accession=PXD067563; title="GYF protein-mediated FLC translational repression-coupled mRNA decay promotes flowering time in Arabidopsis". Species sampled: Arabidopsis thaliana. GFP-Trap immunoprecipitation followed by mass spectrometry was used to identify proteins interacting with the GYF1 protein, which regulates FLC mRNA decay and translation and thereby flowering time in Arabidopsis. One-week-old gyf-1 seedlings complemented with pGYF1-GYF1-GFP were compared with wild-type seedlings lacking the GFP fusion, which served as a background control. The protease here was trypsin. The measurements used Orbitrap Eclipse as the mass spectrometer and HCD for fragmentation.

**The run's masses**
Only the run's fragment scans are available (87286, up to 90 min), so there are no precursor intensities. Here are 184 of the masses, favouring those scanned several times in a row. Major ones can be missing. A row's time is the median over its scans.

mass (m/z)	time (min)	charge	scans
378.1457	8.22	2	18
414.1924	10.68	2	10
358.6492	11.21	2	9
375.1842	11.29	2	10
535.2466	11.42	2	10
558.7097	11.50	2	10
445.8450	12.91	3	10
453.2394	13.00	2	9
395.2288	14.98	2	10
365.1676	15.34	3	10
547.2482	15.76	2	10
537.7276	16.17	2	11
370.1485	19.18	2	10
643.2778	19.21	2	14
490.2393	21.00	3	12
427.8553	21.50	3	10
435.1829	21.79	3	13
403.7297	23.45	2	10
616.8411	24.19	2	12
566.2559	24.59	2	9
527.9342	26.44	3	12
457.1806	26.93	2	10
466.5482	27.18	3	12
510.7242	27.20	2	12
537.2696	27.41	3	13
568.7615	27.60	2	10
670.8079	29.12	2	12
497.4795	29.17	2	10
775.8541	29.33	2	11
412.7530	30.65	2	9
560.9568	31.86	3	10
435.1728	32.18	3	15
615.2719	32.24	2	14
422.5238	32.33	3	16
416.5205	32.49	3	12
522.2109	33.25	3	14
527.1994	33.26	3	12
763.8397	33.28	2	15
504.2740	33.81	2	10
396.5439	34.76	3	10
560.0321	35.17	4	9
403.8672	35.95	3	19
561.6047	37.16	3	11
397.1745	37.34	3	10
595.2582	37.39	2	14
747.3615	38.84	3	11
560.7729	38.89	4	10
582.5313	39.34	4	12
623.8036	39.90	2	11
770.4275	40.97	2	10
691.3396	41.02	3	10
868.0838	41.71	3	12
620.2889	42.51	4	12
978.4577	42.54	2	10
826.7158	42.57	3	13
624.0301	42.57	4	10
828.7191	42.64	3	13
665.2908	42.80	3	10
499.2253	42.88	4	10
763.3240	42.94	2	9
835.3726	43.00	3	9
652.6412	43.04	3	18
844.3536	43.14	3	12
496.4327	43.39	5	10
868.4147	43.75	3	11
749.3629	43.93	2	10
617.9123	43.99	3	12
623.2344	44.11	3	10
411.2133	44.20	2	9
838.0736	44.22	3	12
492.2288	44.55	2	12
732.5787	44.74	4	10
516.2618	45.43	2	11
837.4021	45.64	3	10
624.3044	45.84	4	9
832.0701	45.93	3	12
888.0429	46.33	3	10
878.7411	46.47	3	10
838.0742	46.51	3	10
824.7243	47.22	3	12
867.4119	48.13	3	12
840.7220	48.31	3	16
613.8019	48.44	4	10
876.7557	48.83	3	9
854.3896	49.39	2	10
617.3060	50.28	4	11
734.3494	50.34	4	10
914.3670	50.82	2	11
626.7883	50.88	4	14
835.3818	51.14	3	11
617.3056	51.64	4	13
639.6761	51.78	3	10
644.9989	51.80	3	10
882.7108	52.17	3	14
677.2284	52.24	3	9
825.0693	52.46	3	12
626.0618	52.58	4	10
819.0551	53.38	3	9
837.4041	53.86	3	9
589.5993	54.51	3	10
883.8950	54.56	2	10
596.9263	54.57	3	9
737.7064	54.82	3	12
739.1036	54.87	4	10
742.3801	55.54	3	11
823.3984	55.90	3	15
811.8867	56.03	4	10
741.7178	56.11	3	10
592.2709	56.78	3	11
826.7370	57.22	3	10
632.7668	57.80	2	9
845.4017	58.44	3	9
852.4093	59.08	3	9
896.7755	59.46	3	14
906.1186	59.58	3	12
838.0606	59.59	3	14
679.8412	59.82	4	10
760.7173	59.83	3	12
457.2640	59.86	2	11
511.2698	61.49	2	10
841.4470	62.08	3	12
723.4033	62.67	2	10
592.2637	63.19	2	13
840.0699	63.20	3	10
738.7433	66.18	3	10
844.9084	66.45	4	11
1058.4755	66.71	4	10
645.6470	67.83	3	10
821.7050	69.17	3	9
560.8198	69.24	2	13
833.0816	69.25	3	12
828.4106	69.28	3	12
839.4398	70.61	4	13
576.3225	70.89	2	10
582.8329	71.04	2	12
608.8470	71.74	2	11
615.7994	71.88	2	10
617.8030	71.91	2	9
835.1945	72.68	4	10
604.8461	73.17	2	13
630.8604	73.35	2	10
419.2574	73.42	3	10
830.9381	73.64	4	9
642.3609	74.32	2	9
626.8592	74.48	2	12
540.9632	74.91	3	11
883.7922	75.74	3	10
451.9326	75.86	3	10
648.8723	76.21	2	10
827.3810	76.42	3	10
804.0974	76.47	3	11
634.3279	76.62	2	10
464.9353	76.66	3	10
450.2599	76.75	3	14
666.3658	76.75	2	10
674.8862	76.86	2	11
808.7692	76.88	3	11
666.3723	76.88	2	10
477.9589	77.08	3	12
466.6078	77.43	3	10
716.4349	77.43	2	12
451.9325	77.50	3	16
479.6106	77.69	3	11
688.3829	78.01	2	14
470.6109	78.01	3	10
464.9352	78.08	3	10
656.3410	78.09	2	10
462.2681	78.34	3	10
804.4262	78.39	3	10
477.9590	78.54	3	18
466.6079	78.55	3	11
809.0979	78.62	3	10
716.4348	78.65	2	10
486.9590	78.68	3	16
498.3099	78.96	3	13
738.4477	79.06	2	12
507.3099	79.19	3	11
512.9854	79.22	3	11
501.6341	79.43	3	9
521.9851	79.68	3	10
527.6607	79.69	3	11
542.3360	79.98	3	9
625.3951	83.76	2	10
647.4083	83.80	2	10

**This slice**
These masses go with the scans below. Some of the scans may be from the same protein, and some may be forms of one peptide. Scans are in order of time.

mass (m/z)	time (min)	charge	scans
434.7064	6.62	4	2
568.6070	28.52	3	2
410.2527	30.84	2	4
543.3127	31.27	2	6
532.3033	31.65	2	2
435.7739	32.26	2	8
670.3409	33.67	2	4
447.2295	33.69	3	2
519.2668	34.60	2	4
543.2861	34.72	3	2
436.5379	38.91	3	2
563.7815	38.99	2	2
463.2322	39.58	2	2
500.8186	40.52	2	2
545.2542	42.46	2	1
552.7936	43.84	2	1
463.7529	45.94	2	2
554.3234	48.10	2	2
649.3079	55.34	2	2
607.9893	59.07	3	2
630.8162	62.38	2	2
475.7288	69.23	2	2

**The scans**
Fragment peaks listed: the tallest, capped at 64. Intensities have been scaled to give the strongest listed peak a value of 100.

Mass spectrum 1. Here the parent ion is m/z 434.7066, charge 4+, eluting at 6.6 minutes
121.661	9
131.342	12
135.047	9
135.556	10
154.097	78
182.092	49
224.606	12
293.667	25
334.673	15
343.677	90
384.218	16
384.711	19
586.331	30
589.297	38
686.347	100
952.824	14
Assigned peaks: none made
What it could be: no reliable match

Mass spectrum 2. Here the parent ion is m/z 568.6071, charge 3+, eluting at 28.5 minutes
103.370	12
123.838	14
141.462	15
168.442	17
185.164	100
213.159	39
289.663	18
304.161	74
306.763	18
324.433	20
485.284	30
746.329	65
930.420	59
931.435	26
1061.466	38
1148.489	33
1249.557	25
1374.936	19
Assigned peaks: 304.161 -> y2 | 930.420 -> y7 | 1061.466 -> y8 | 1148.489 -> y9 | 1249.557 -> y10 | 746.329 -> y13(2+) | 213.159 -> b2 | 185.164 -> a2
What it could be:
* LVAGNTSMGYYKDER [90%]

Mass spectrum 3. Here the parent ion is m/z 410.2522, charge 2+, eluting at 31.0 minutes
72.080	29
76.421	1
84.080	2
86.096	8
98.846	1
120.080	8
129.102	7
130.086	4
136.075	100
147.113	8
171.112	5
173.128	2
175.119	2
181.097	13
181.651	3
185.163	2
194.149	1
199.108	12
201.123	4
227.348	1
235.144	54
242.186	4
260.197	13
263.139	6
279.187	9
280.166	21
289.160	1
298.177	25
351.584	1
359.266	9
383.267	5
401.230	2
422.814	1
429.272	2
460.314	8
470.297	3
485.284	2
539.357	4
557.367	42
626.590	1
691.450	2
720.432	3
Assigned peaks: 147.113 -> y1 | 260.197 -> y2 | 359.266 -> y3 | 460.314 -> y4 | 557.367 -> y5 | 279.187 -> y5(2+) | 720.432 -> y6 | 263.139 -> b2 | 129.102 -> y1-H2O | 130.086 -> y1-NH3 | 242.186 -> y2-H2O | 539.357 -> y5-H2O | 235.144 -> a2 | 171.112 -> PT-CO internal | 173.128 -> TV-CO internal | 181.097 -> PT-H2O internal | 199.108 -> PT internal | 201.123 -> TV internal | 280.166 -> PTV-H2O internal | 298.177 -> PTV internal | 72.080 -> imm V | 84.080 -> imm K-NH3 | 86.096 -> imm L/I | 136.075 -> imm Y
What it could be:
* VYPTVLK [99%]

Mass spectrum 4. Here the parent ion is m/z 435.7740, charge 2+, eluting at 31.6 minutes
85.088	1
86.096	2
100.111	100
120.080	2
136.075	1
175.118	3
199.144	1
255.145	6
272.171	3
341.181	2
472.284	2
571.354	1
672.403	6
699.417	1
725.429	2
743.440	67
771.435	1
Assigned peaks: 175.118 -> y1 | 272.171 -> y2 | 472.284 -> y4 | 672.403 -> y6 | 199.144 -> b2 | 255.145 -> y2-NH3 | 86.096 -> imm L/I
What it could be:
* VVLSVTPR [45%]
* VVSLSIPR [40%]
More than one sequence is compatible with the scan.

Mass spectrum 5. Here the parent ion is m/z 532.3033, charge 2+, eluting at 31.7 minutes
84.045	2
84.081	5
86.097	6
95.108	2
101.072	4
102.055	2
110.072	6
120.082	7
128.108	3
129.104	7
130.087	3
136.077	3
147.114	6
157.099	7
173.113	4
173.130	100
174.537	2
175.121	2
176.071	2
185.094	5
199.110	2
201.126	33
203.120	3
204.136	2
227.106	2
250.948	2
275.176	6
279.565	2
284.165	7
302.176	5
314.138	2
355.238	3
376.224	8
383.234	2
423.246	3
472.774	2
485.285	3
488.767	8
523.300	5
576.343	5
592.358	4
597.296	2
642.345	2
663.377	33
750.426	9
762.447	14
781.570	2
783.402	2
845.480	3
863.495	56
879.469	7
Assigned peaks: 147.114 -> y1 | 204.136 -> y2 | 275.176 -> y3 | 376.224 -> y4 | 576.343 -> y6 | 663.377 -> y7 | 762.447 -> y8 | 863.495 -> y9 | 201.126 -> b2 | 302.176 -> b3 | 129.104 -> y1-H2O | 130.087 -> y1-NH3 | 845.480 -> y9-H2O | 423.246 -> y9-H2O(2+) | 284.165 -> b3-H2O | 383.234 -> b4-H2O | 173.130 -> a2 | 523.300 -> p-H2O(2+) | 84.081 -> imm K-NH3 | 86.097 -> imm L/I
What it could be:
* TVTVSSLTAGK [99%]

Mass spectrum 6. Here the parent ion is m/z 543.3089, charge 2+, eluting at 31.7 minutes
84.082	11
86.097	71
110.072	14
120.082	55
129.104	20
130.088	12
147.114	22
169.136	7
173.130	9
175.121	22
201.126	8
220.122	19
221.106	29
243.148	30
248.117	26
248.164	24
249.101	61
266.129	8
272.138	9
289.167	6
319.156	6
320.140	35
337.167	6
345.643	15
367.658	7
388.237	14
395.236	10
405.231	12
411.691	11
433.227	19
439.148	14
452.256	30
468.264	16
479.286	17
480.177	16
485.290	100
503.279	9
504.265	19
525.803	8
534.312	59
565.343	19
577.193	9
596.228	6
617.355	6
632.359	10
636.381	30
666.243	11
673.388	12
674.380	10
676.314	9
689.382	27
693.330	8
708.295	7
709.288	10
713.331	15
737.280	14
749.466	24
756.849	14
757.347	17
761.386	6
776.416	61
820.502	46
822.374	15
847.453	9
Assigned peaks: 147.114 -> y1 | 248.164 -> y2 | 395.236 -> y3 | 452.256 -> y4 | 565.343 -> y5 | 636.381 -> y6 | 749.466 -> y7 | 820.502 -> y8 | 479.286 -> y9(2+) | 266.129 -> b2 | 337.167 -> b3 | 129.104 -> y1-H2O | 130.088 -> y1-NH3 | 248.117 -> b2-H2O | 249.101 -> b2-NH3 | 319.156 -> b3-H2O | 320.140 -> b3-NH3 | 433.227 -> b4-NH3 | 503.279 -> b5-H2O | 504.265 -> b5-NH3 | 617.355 -> b6-NH3 | 673.388 -> b7-H2O | 534.312 -> p-H2O(2+) | 84.082 -> imm K-NH3 | 86.097 -> imm L/I | 110.072 -> imm H | 120.082 -> imm F
What it could be:
* QHALAIGFTK [99%]

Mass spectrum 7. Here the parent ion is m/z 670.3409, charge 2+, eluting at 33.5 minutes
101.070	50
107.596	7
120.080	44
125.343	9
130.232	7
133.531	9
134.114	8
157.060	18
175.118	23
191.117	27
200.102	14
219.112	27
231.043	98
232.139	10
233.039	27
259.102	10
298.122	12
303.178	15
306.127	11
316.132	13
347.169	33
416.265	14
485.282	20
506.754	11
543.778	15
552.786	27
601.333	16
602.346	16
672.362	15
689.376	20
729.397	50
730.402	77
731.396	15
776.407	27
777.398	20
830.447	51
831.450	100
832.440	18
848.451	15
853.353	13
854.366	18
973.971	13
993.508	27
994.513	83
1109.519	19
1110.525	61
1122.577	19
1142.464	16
Assigned peaks: 175.118 -> y1 | 232.139 -> y2 | 303.178 -> y3 | 416.265 -> y4 | 601.333 -> y6 | 729.397 -> y8 | 830.447 -> y9 | 993.508 -> y10 | 219.112 -> b2 | 347.169 -> b3 | 191.117 -> a2 | 101.070 -> imm Q | 120.080 -> imm F
What it could be:
* FAQYTGANAIAGR [99%]

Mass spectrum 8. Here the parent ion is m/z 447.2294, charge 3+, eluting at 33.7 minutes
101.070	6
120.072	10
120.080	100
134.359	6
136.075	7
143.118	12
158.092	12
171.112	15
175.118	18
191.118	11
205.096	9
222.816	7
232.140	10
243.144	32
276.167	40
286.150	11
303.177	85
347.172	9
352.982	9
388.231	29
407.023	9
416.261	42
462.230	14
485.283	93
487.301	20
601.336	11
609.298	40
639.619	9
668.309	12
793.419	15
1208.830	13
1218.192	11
Same neutral mass as scan 7, in a different charge state and at about the same time. Recurring here: that scan's b3, y1, y2, y3, y4 and y6.
Assigned peaks: 175.118 -> y1 | 232.140 -> y2 | 303.177 -> y3 | 416.261 -> y4 | 487.301 -> y5 | 601.336 -> y6 | 347.172 -> b3 | 668.309 -> b6 | 158.092 -> y1-NH3 | 286.150 -> y3-NH3 | 191.118 -> a2 | 101.070 -> imm Q | 120.080 -> imm F | 136.075 -> imm Y
What it could be:
* FAQYTGANAIAGR [99%]

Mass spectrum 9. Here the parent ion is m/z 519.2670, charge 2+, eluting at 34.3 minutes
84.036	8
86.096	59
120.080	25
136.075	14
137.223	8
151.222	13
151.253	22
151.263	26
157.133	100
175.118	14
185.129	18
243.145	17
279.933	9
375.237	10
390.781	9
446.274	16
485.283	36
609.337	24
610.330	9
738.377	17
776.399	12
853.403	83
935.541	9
Assigned peaks: 175.118 -> y1 | 375.237 -> y3 | 446.274 -> y4 | 609.337 -> y5 | 738.377 -> y6 | 853.403 -> y7 | 185.129 -> b2 | 157.133 -> a2 | 86.096 -> imm L/I | 136.075 -> imm Y
What it could be:
* AIDEYASLR [99%]

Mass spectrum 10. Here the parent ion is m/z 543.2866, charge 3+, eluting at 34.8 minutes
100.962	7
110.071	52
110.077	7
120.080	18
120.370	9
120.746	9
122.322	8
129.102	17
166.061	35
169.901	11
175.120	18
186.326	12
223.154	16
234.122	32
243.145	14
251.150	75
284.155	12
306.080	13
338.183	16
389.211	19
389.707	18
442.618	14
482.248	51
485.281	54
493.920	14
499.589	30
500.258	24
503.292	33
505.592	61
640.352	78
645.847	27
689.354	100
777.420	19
Assigned peaks: 175.120 -> y1 | 503.292 -> y4 | 640.352 -> y5 | 777.420 -> y6 | 389.211 -> y6(2+) | 482.248 -> y7(2+) | 645.847 -> y10(2+) | 689.354 -> y11(2+) | 505.592 -> y12(3+) | 251.150 -> b2 | 338.183 -> b3 | 485.281 -> y4-H2O | 243.145 -> y4-H2O(2+) | 223.154 -> a2 | 110.071 -> imm H
What it could be:
* IHSVLDWHHTNLR [99%]

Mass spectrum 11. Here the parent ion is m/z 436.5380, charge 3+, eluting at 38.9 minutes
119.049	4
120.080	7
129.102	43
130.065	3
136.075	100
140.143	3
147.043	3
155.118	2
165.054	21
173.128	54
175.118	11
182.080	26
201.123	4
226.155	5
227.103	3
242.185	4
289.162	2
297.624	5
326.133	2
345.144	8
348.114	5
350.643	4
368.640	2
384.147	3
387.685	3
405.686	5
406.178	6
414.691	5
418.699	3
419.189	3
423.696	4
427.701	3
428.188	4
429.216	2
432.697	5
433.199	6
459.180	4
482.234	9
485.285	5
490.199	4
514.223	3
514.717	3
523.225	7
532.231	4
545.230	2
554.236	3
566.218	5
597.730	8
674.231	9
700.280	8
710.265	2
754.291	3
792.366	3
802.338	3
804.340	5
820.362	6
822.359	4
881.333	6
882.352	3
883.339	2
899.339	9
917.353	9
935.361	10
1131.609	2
Assigned peaks: none made
What it could be: no reliable match

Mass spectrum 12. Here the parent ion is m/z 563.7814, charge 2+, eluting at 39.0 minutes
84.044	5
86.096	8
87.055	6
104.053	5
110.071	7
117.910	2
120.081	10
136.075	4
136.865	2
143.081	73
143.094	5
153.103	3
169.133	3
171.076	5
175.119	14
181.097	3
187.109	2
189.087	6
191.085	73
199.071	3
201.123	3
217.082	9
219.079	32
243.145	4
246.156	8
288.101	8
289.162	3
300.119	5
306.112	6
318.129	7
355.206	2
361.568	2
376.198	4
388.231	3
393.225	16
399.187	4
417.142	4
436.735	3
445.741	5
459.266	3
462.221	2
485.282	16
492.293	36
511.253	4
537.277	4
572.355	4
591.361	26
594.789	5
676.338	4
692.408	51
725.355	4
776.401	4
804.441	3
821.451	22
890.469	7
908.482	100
Assigned peaks: 175.119 -> y1 | 246.156 -> y2 | 393.225 -> y3 | 492.293 -> y4 | 591.361 -> y5 | 692.408 -> y6 | 821.451 -> y7 | 908.482 -> y8 | 219.079 -> b2 | 306.112 -> b3 | 376.198 -> y3-NH3 | 890.469 -> y8-H2O | 445.741 -> y8-H2O(2+) | 288.101 -> b3-H2O | 417.142 -> b4-H2O | 191.085 -> a2 | 189.087 -> SE-CO internal | 199.071 -> SE-H2O internal | 201.123 -> TV internal | 217.082 -> SE internal | 300.119 -> SET-H2O internal | 318.129 -> SET internal | 84.044 -> imm E-H2O | 104.053 -> imm M | 120.081 -> imm F
What it could be:
* SMSETVVFAR [99%]

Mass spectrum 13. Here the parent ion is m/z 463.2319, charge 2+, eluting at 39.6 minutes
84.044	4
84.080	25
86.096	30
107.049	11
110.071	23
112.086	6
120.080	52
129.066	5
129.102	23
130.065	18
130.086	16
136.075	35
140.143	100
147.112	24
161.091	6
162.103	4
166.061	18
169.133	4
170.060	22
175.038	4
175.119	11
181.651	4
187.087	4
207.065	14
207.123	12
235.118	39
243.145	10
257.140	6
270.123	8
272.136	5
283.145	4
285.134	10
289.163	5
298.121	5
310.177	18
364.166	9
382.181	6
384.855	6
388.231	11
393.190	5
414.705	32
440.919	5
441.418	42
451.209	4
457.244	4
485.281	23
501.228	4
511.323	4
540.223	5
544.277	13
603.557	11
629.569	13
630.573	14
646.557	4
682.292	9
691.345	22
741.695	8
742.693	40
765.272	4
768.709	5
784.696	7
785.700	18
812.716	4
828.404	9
Assigned peaks: 147.112 -> y1 | 310.177 -> y2 | 457.244 -> y3 | 544.277 -> y4 | 691.345 -> y5 | 828.404 -> y6 | 414.705 -> y6(2+) | 235.118 -> b2 | 129.102 -> y1-H2O | 130.086 -> y1-NH3 | 451.209 -> b4-H2O | 207.123 -> a2 | 84.080 -> imm K-NH3 | 110.071 -> imm H | 120.080 -> imm F | 136.075 -> imm Y
What it could be:
* PHFSFYK [99%]

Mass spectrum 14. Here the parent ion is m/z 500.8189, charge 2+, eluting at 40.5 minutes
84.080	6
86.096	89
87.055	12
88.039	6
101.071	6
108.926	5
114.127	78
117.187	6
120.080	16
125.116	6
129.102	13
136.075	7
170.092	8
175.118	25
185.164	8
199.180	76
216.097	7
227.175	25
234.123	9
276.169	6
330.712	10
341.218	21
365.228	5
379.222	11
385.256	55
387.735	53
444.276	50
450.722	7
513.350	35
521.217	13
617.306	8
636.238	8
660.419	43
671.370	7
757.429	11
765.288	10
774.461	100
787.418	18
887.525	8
Assigned peaks: 175.118 -> y1 | 385.256 -> y3 | 513.350 -> y4 | 660.419 -> y5 | 330.712 -> y5(2+) | 774.461 -> y6 | 387.735 -> y6(2+) | 444.276 -> y7(2+) | 227.175 -> b2 | 341.218 -> b3 | 757.429 -> y6-NH3 | 379.222 -> y6-NH3(2+) | 199.180 -> a2 | 276.169 -> FK internal | 84.080 -> imm K-NH3 | 86.096 -> imm L/I | 87.055 -> imm N | 120.080 -> imm F
What it could be:
* LLNFKPLR [99%]

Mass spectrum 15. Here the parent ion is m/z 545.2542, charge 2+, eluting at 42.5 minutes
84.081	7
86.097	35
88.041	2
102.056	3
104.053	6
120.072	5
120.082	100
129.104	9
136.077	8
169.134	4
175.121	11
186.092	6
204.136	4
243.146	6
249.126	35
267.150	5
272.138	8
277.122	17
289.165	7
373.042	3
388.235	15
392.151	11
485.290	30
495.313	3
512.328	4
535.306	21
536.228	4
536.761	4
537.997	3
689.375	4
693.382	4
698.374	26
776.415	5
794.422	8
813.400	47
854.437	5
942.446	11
Assigned peaks: 175.121 -> y1 | 289.165 -> y2 | 388.235 -> y3 | 535.306 -> y4 | 698.374 -> y5 | 813.400 -> y6 | 942.446 -> y7 | 277.122 -> b2 | 392.151 -> b3 | 272.138 -> y2-NH3 | 249.126 -> a2 | 88.041 -> imm D | 102.056 -> imm E | 120.082 -> imm F | 136.077 -> imm Y
What it could be:
* FEDYFVNR [99%]

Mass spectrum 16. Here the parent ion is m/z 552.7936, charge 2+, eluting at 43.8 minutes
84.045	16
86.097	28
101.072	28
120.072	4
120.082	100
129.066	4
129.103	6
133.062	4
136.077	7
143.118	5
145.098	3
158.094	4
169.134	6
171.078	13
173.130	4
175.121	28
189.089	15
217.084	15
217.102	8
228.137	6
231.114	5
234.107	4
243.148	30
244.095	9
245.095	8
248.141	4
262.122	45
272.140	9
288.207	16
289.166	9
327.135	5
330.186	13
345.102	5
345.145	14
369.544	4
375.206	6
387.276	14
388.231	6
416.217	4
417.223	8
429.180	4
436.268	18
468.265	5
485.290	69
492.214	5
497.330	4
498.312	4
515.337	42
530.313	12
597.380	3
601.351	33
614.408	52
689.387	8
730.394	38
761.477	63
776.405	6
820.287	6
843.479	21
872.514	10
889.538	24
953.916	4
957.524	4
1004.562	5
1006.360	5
Assigned peaks: 175.121 -> y1 | 289.166 -> y2 | 417.223 -> y3 | 530.313 -> y4 | 601.351 -> y5 | 730.394 -> y6 | 843.479 -> y7 | 957.524 -> y8 | 262.122 -> b2 | 375.206 -> b3 | 158.094 -> y1-NH3 | 272.140 -> y2-NH3 | 245.095 -> b2-NH3 | 84.045 -> imm E-H2O | 86.097 -> imm L/I | 101.072 -> imm Q | 120.082 -> imm F
What it could be:
* FNIEALQNR [99%]
Further peaks fit a co-eluting peptide: TDQFVQVLR/2 at m/z 553.30, with 217.084 -> b2 | 288.207 -> y2 | 345.145 -> b3 | 387.276 -> y3 | 492.214 -> b4 | 515.337 -> y4 | 614.408 -> y5 | 761.477 -> y6 | 889.538 -> y7 | 1004.562 -> y8

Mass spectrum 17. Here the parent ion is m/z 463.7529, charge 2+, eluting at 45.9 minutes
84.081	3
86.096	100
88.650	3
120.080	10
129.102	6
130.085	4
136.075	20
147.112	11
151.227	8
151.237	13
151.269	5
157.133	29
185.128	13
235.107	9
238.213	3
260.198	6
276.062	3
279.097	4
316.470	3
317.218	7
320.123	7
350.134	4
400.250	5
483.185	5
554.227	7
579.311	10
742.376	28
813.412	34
Assigned peaks: 147.112 -> y1 | 260.198 -> y2 | 317.218 -> y3 | 579.311 -> y5 | 742.376 -> y6 | 813.412 -> y7 | 185.128 -> b2 | 129.102 -> y1-H2O | 130.085 -> y1-NH3 | 157.133 -> a2 | 235.107 -> AY internal | 279.097 -> YD internal | 320.123 -> DFG internal | 350.134 -> AYD internal | 483.185 -> YDFG internal | 84.081 -> imm K-NH3 | 86.096 -> imm L/I | 120.080 -> imm F | 136.075 -> imm Y
What it could be:
* IAYDFGIK [99%]

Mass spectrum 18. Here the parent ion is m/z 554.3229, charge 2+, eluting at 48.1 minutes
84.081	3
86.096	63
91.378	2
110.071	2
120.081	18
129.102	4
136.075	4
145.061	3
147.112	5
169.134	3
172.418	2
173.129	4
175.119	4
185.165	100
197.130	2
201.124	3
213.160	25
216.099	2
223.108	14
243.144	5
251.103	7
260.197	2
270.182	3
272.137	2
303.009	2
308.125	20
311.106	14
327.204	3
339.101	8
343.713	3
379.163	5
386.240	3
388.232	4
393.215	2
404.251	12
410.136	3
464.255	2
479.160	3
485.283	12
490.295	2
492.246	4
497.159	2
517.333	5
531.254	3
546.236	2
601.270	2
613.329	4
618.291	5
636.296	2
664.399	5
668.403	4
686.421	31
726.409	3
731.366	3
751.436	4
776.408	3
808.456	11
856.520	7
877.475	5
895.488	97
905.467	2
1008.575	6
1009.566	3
Assigned peaks: 147.112 -> y1 | 260.197 -> y2 | 404.251 -> y4 | 517.333 -> y5 | 664.399 -> y6 | 751.436 -> y7 | 808.456 -> y8 | 895.488 -> y9 | 1008.575 -> y10 | 213.160 -> b2 | 129.102 -> y1-H2O | 386.240 -> y4-H2O | 877.475 -> y9-H2O | 185.165 -> a2 | 145.061 -> SG internal | 173.129 -> IS-CO internal | 201.124 -> IS internal | 379.163 -> SGSF internal | 84.081 -> imm K-NH3 | 86.096 -> imm L/I | 120.081 -> imm F
What it could be:
* VISGSFIGSIK [99%]
Further peaks fit a co-eluting peptide: SYGLPVITTR/2 at m/z 553.81, with 175.119 -> y1 | 251.103 -> b2 | 308.125 -> b3 | 490.295 -> y4 | 686.421 -> y6 | 856.520 -> y8

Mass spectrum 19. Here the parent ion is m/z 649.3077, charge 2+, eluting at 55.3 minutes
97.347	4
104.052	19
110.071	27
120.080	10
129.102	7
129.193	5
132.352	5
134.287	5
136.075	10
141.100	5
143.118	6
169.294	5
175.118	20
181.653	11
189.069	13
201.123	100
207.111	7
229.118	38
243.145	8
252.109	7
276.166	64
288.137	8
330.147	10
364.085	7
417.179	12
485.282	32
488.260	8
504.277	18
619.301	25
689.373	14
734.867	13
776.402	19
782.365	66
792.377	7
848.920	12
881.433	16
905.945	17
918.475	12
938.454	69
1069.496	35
Assigned peaks: 175.118 -> y1 | 276.166 -> y2 | 504.277 -> y4 | 619.301 -> y5 | 782.365 -> y6 | 881.433 -> y7 | 938.454 -> y8 | 1069.496 -> y9 | 229.118 -> b2 | 417.179 -> b4 | 201.123 -> a2 | 189.069 -> MG internal | 288.137 -> MGV internal | 104.052 -> imm M | 136.075 -> imm Y
What it could be:
* DIMGVYDLDTR [99%]

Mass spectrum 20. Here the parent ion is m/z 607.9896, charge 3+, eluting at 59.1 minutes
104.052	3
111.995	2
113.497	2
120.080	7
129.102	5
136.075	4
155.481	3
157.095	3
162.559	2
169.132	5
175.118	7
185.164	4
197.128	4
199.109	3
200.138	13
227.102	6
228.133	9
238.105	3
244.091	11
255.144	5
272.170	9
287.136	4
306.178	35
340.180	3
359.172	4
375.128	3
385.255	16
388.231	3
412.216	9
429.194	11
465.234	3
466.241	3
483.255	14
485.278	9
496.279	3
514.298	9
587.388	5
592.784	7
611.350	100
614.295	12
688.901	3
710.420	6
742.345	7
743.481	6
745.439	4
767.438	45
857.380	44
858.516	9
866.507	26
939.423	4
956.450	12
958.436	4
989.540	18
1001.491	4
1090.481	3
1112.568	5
Assigned peaks: 175.118 -> y1 | 272.170 -> y2 | 385.255 -> y3 | 514.298 -> y4 | 611.350 -> y5 | 306.178 -> y5(2+) | 710.420 -> y6 | 767.438 -> y7 | 866.507 -> y8 | 197.128 -> b2 | 412.216 -> b4 | 483.255 -> b5 | 614.295 -> b6 | 742.345 -> b7 | 857.380 -> b8 | 956.450 -> b9 | 255.144 -> y2-NH3 | 939.423 -> b9-NH3 | 169.132 -> a2 | 129.102 -> VG-CO internal | 157.095 -> VG internal | 199.109 -> PE-CO internal | 227.102 -> PE internal | 244.091 -> QD internal | 287.136 -> SQA internal | 104.052 -> imm M
What it could be:
* PVSQAMQDVVGVPEIPR [99%]

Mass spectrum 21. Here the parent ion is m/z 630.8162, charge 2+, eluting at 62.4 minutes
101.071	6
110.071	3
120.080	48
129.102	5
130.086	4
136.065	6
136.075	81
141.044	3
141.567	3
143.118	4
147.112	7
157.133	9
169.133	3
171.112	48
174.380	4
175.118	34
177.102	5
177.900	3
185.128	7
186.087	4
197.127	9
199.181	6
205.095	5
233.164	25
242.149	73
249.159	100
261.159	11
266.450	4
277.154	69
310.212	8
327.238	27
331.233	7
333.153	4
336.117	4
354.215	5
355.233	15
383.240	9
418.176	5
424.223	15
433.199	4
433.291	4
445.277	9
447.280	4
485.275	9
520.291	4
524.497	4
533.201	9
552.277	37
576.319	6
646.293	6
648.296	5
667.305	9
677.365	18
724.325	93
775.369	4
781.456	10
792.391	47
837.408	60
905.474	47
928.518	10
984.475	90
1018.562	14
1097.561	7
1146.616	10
Assigned peaks: 175.118 -> y1 | 837.408 -> y7 | 984.475 -> y8 | 1097.561 -> y9 | 277.154 -> b2 | 424.223 -> b3 | 249.159 -> a2 | 233.164 -> IF-CO internal | 261.159 -> IF internal | 120.080 -> imm F | 136.075 -> imm Y
What it could be:
* YIFETTAYPR [90%]
Further peaks fit a co-eluting peptide: LGALLDTMNALK/2 at m/z 630.35, with 147.112 -> y1 | 171.112 -> b2 | 242.149 -> b3 | 331.233 -> y3 | 355.233 -> b4 | 445.277 -> y4 | 576.319 -> y5 | 677.365 -> y6 | 792.391 -> y7 | 905.474 -> y8 | 1018.562 -> y9 | 1146.616 -> y11

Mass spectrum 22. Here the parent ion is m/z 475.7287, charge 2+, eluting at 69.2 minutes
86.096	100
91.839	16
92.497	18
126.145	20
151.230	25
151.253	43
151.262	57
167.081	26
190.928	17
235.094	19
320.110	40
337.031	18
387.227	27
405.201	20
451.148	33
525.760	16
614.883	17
Assigned peaks: 387.227 -> y4 | 320.110 -> b3 | 451.148 -> b4 | 235.094 -> a2 | 86.096 -> imm L/I
What it could be:
* MMGMIPSLA [90%]

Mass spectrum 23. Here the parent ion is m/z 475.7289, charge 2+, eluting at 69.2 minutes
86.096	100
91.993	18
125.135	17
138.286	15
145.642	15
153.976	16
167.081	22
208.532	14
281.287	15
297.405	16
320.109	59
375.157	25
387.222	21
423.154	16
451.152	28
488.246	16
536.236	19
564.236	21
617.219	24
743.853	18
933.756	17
The same precursor as scan 22 and at about the same time. Shared peaks include scan 22's b3, b4 and y4.
Assigned peaks: 387.222 -> y4 | 320.109 -> b3 | 451.152 -> b4 | 564.236 -> b5 | 423.154 -> a4 | 536.236 -> a5 | 86.096 -> imm L/I
What it could be:
* MMGMIPSLA [90%]

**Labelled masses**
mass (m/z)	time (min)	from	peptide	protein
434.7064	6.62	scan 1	unknown	-
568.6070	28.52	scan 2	LVAGNTSMGYYKDER	AAO2
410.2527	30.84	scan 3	VYPTVLK	CDSP32
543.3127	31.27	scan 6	QHALAIGFTK	PUA domain-containing protein (A0A654E944)
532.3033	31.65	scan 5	TVTVSSLTAGK	PRXIIE
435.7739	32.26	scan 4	VVLSVTPR (only a guess)	-
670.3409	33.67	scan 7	FAQYTGANAIAGR	RPSaA
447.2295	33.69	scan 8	FAQYTGANAIAGR	RPSaA
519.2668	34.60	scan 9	AIDEYASLR	RPN2A
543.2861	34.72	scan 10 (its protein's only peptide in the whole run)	IHSVLDWHHTNLR	GSTT2 (or a close relative) (rests on one peptide)
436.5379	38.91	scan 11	unknown	-
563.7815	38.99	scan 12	SMSETVVFAR	CDSP32
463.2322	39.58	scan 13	PHFSFYK	CDSP32
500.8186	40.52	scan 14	LLNFKPLR	UBA1
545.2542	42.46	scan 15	FEDYFVNR	UBA1
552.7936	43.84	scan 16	FNIEALQNR	UBA1
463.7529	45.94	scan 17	IAYDFGIK	CARA
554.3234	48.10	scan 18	VISGSFIGSIK	CAD4
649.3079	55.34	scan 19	DIMGVYDLDTR	CARA
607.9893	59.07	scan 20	PVSQAMQDVVGVPEIPR	hypothetical protein (A0A178UX40)
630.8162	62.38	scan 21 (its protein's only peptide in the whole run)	YIFETTAYPR	S-adenosyl-L-methionine-dependent methyltransferases superfamily protein (F4IAT4) (rests on one peptide)
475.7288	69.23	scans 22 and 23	MMGMIPSLA	SSU2

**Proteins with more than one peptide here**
- Scans 3, 12 and 13: 3 peptides of Thioredoxin-like protein CDSP32, chloroplastic (CDSP32, Q9SGS4). These scans cover residues 151-157, 225-231 and 235-244 of its 302 residues.
- Scans 14, 15 and 16: 3 peptides of Ubiquitin-activating enzyme E1 1 (UBA1, P93028). These scans cover residues 326-333, 567-575 and 739-746 of its 1080 residues.
- Scans 17 and 19: 2 peptides of Carbamoyl phosphate synthase small chain, chloroplastic (CARA, Q9LVW7). These scans cover residues 159-169 and 245-252 of its 430 residues.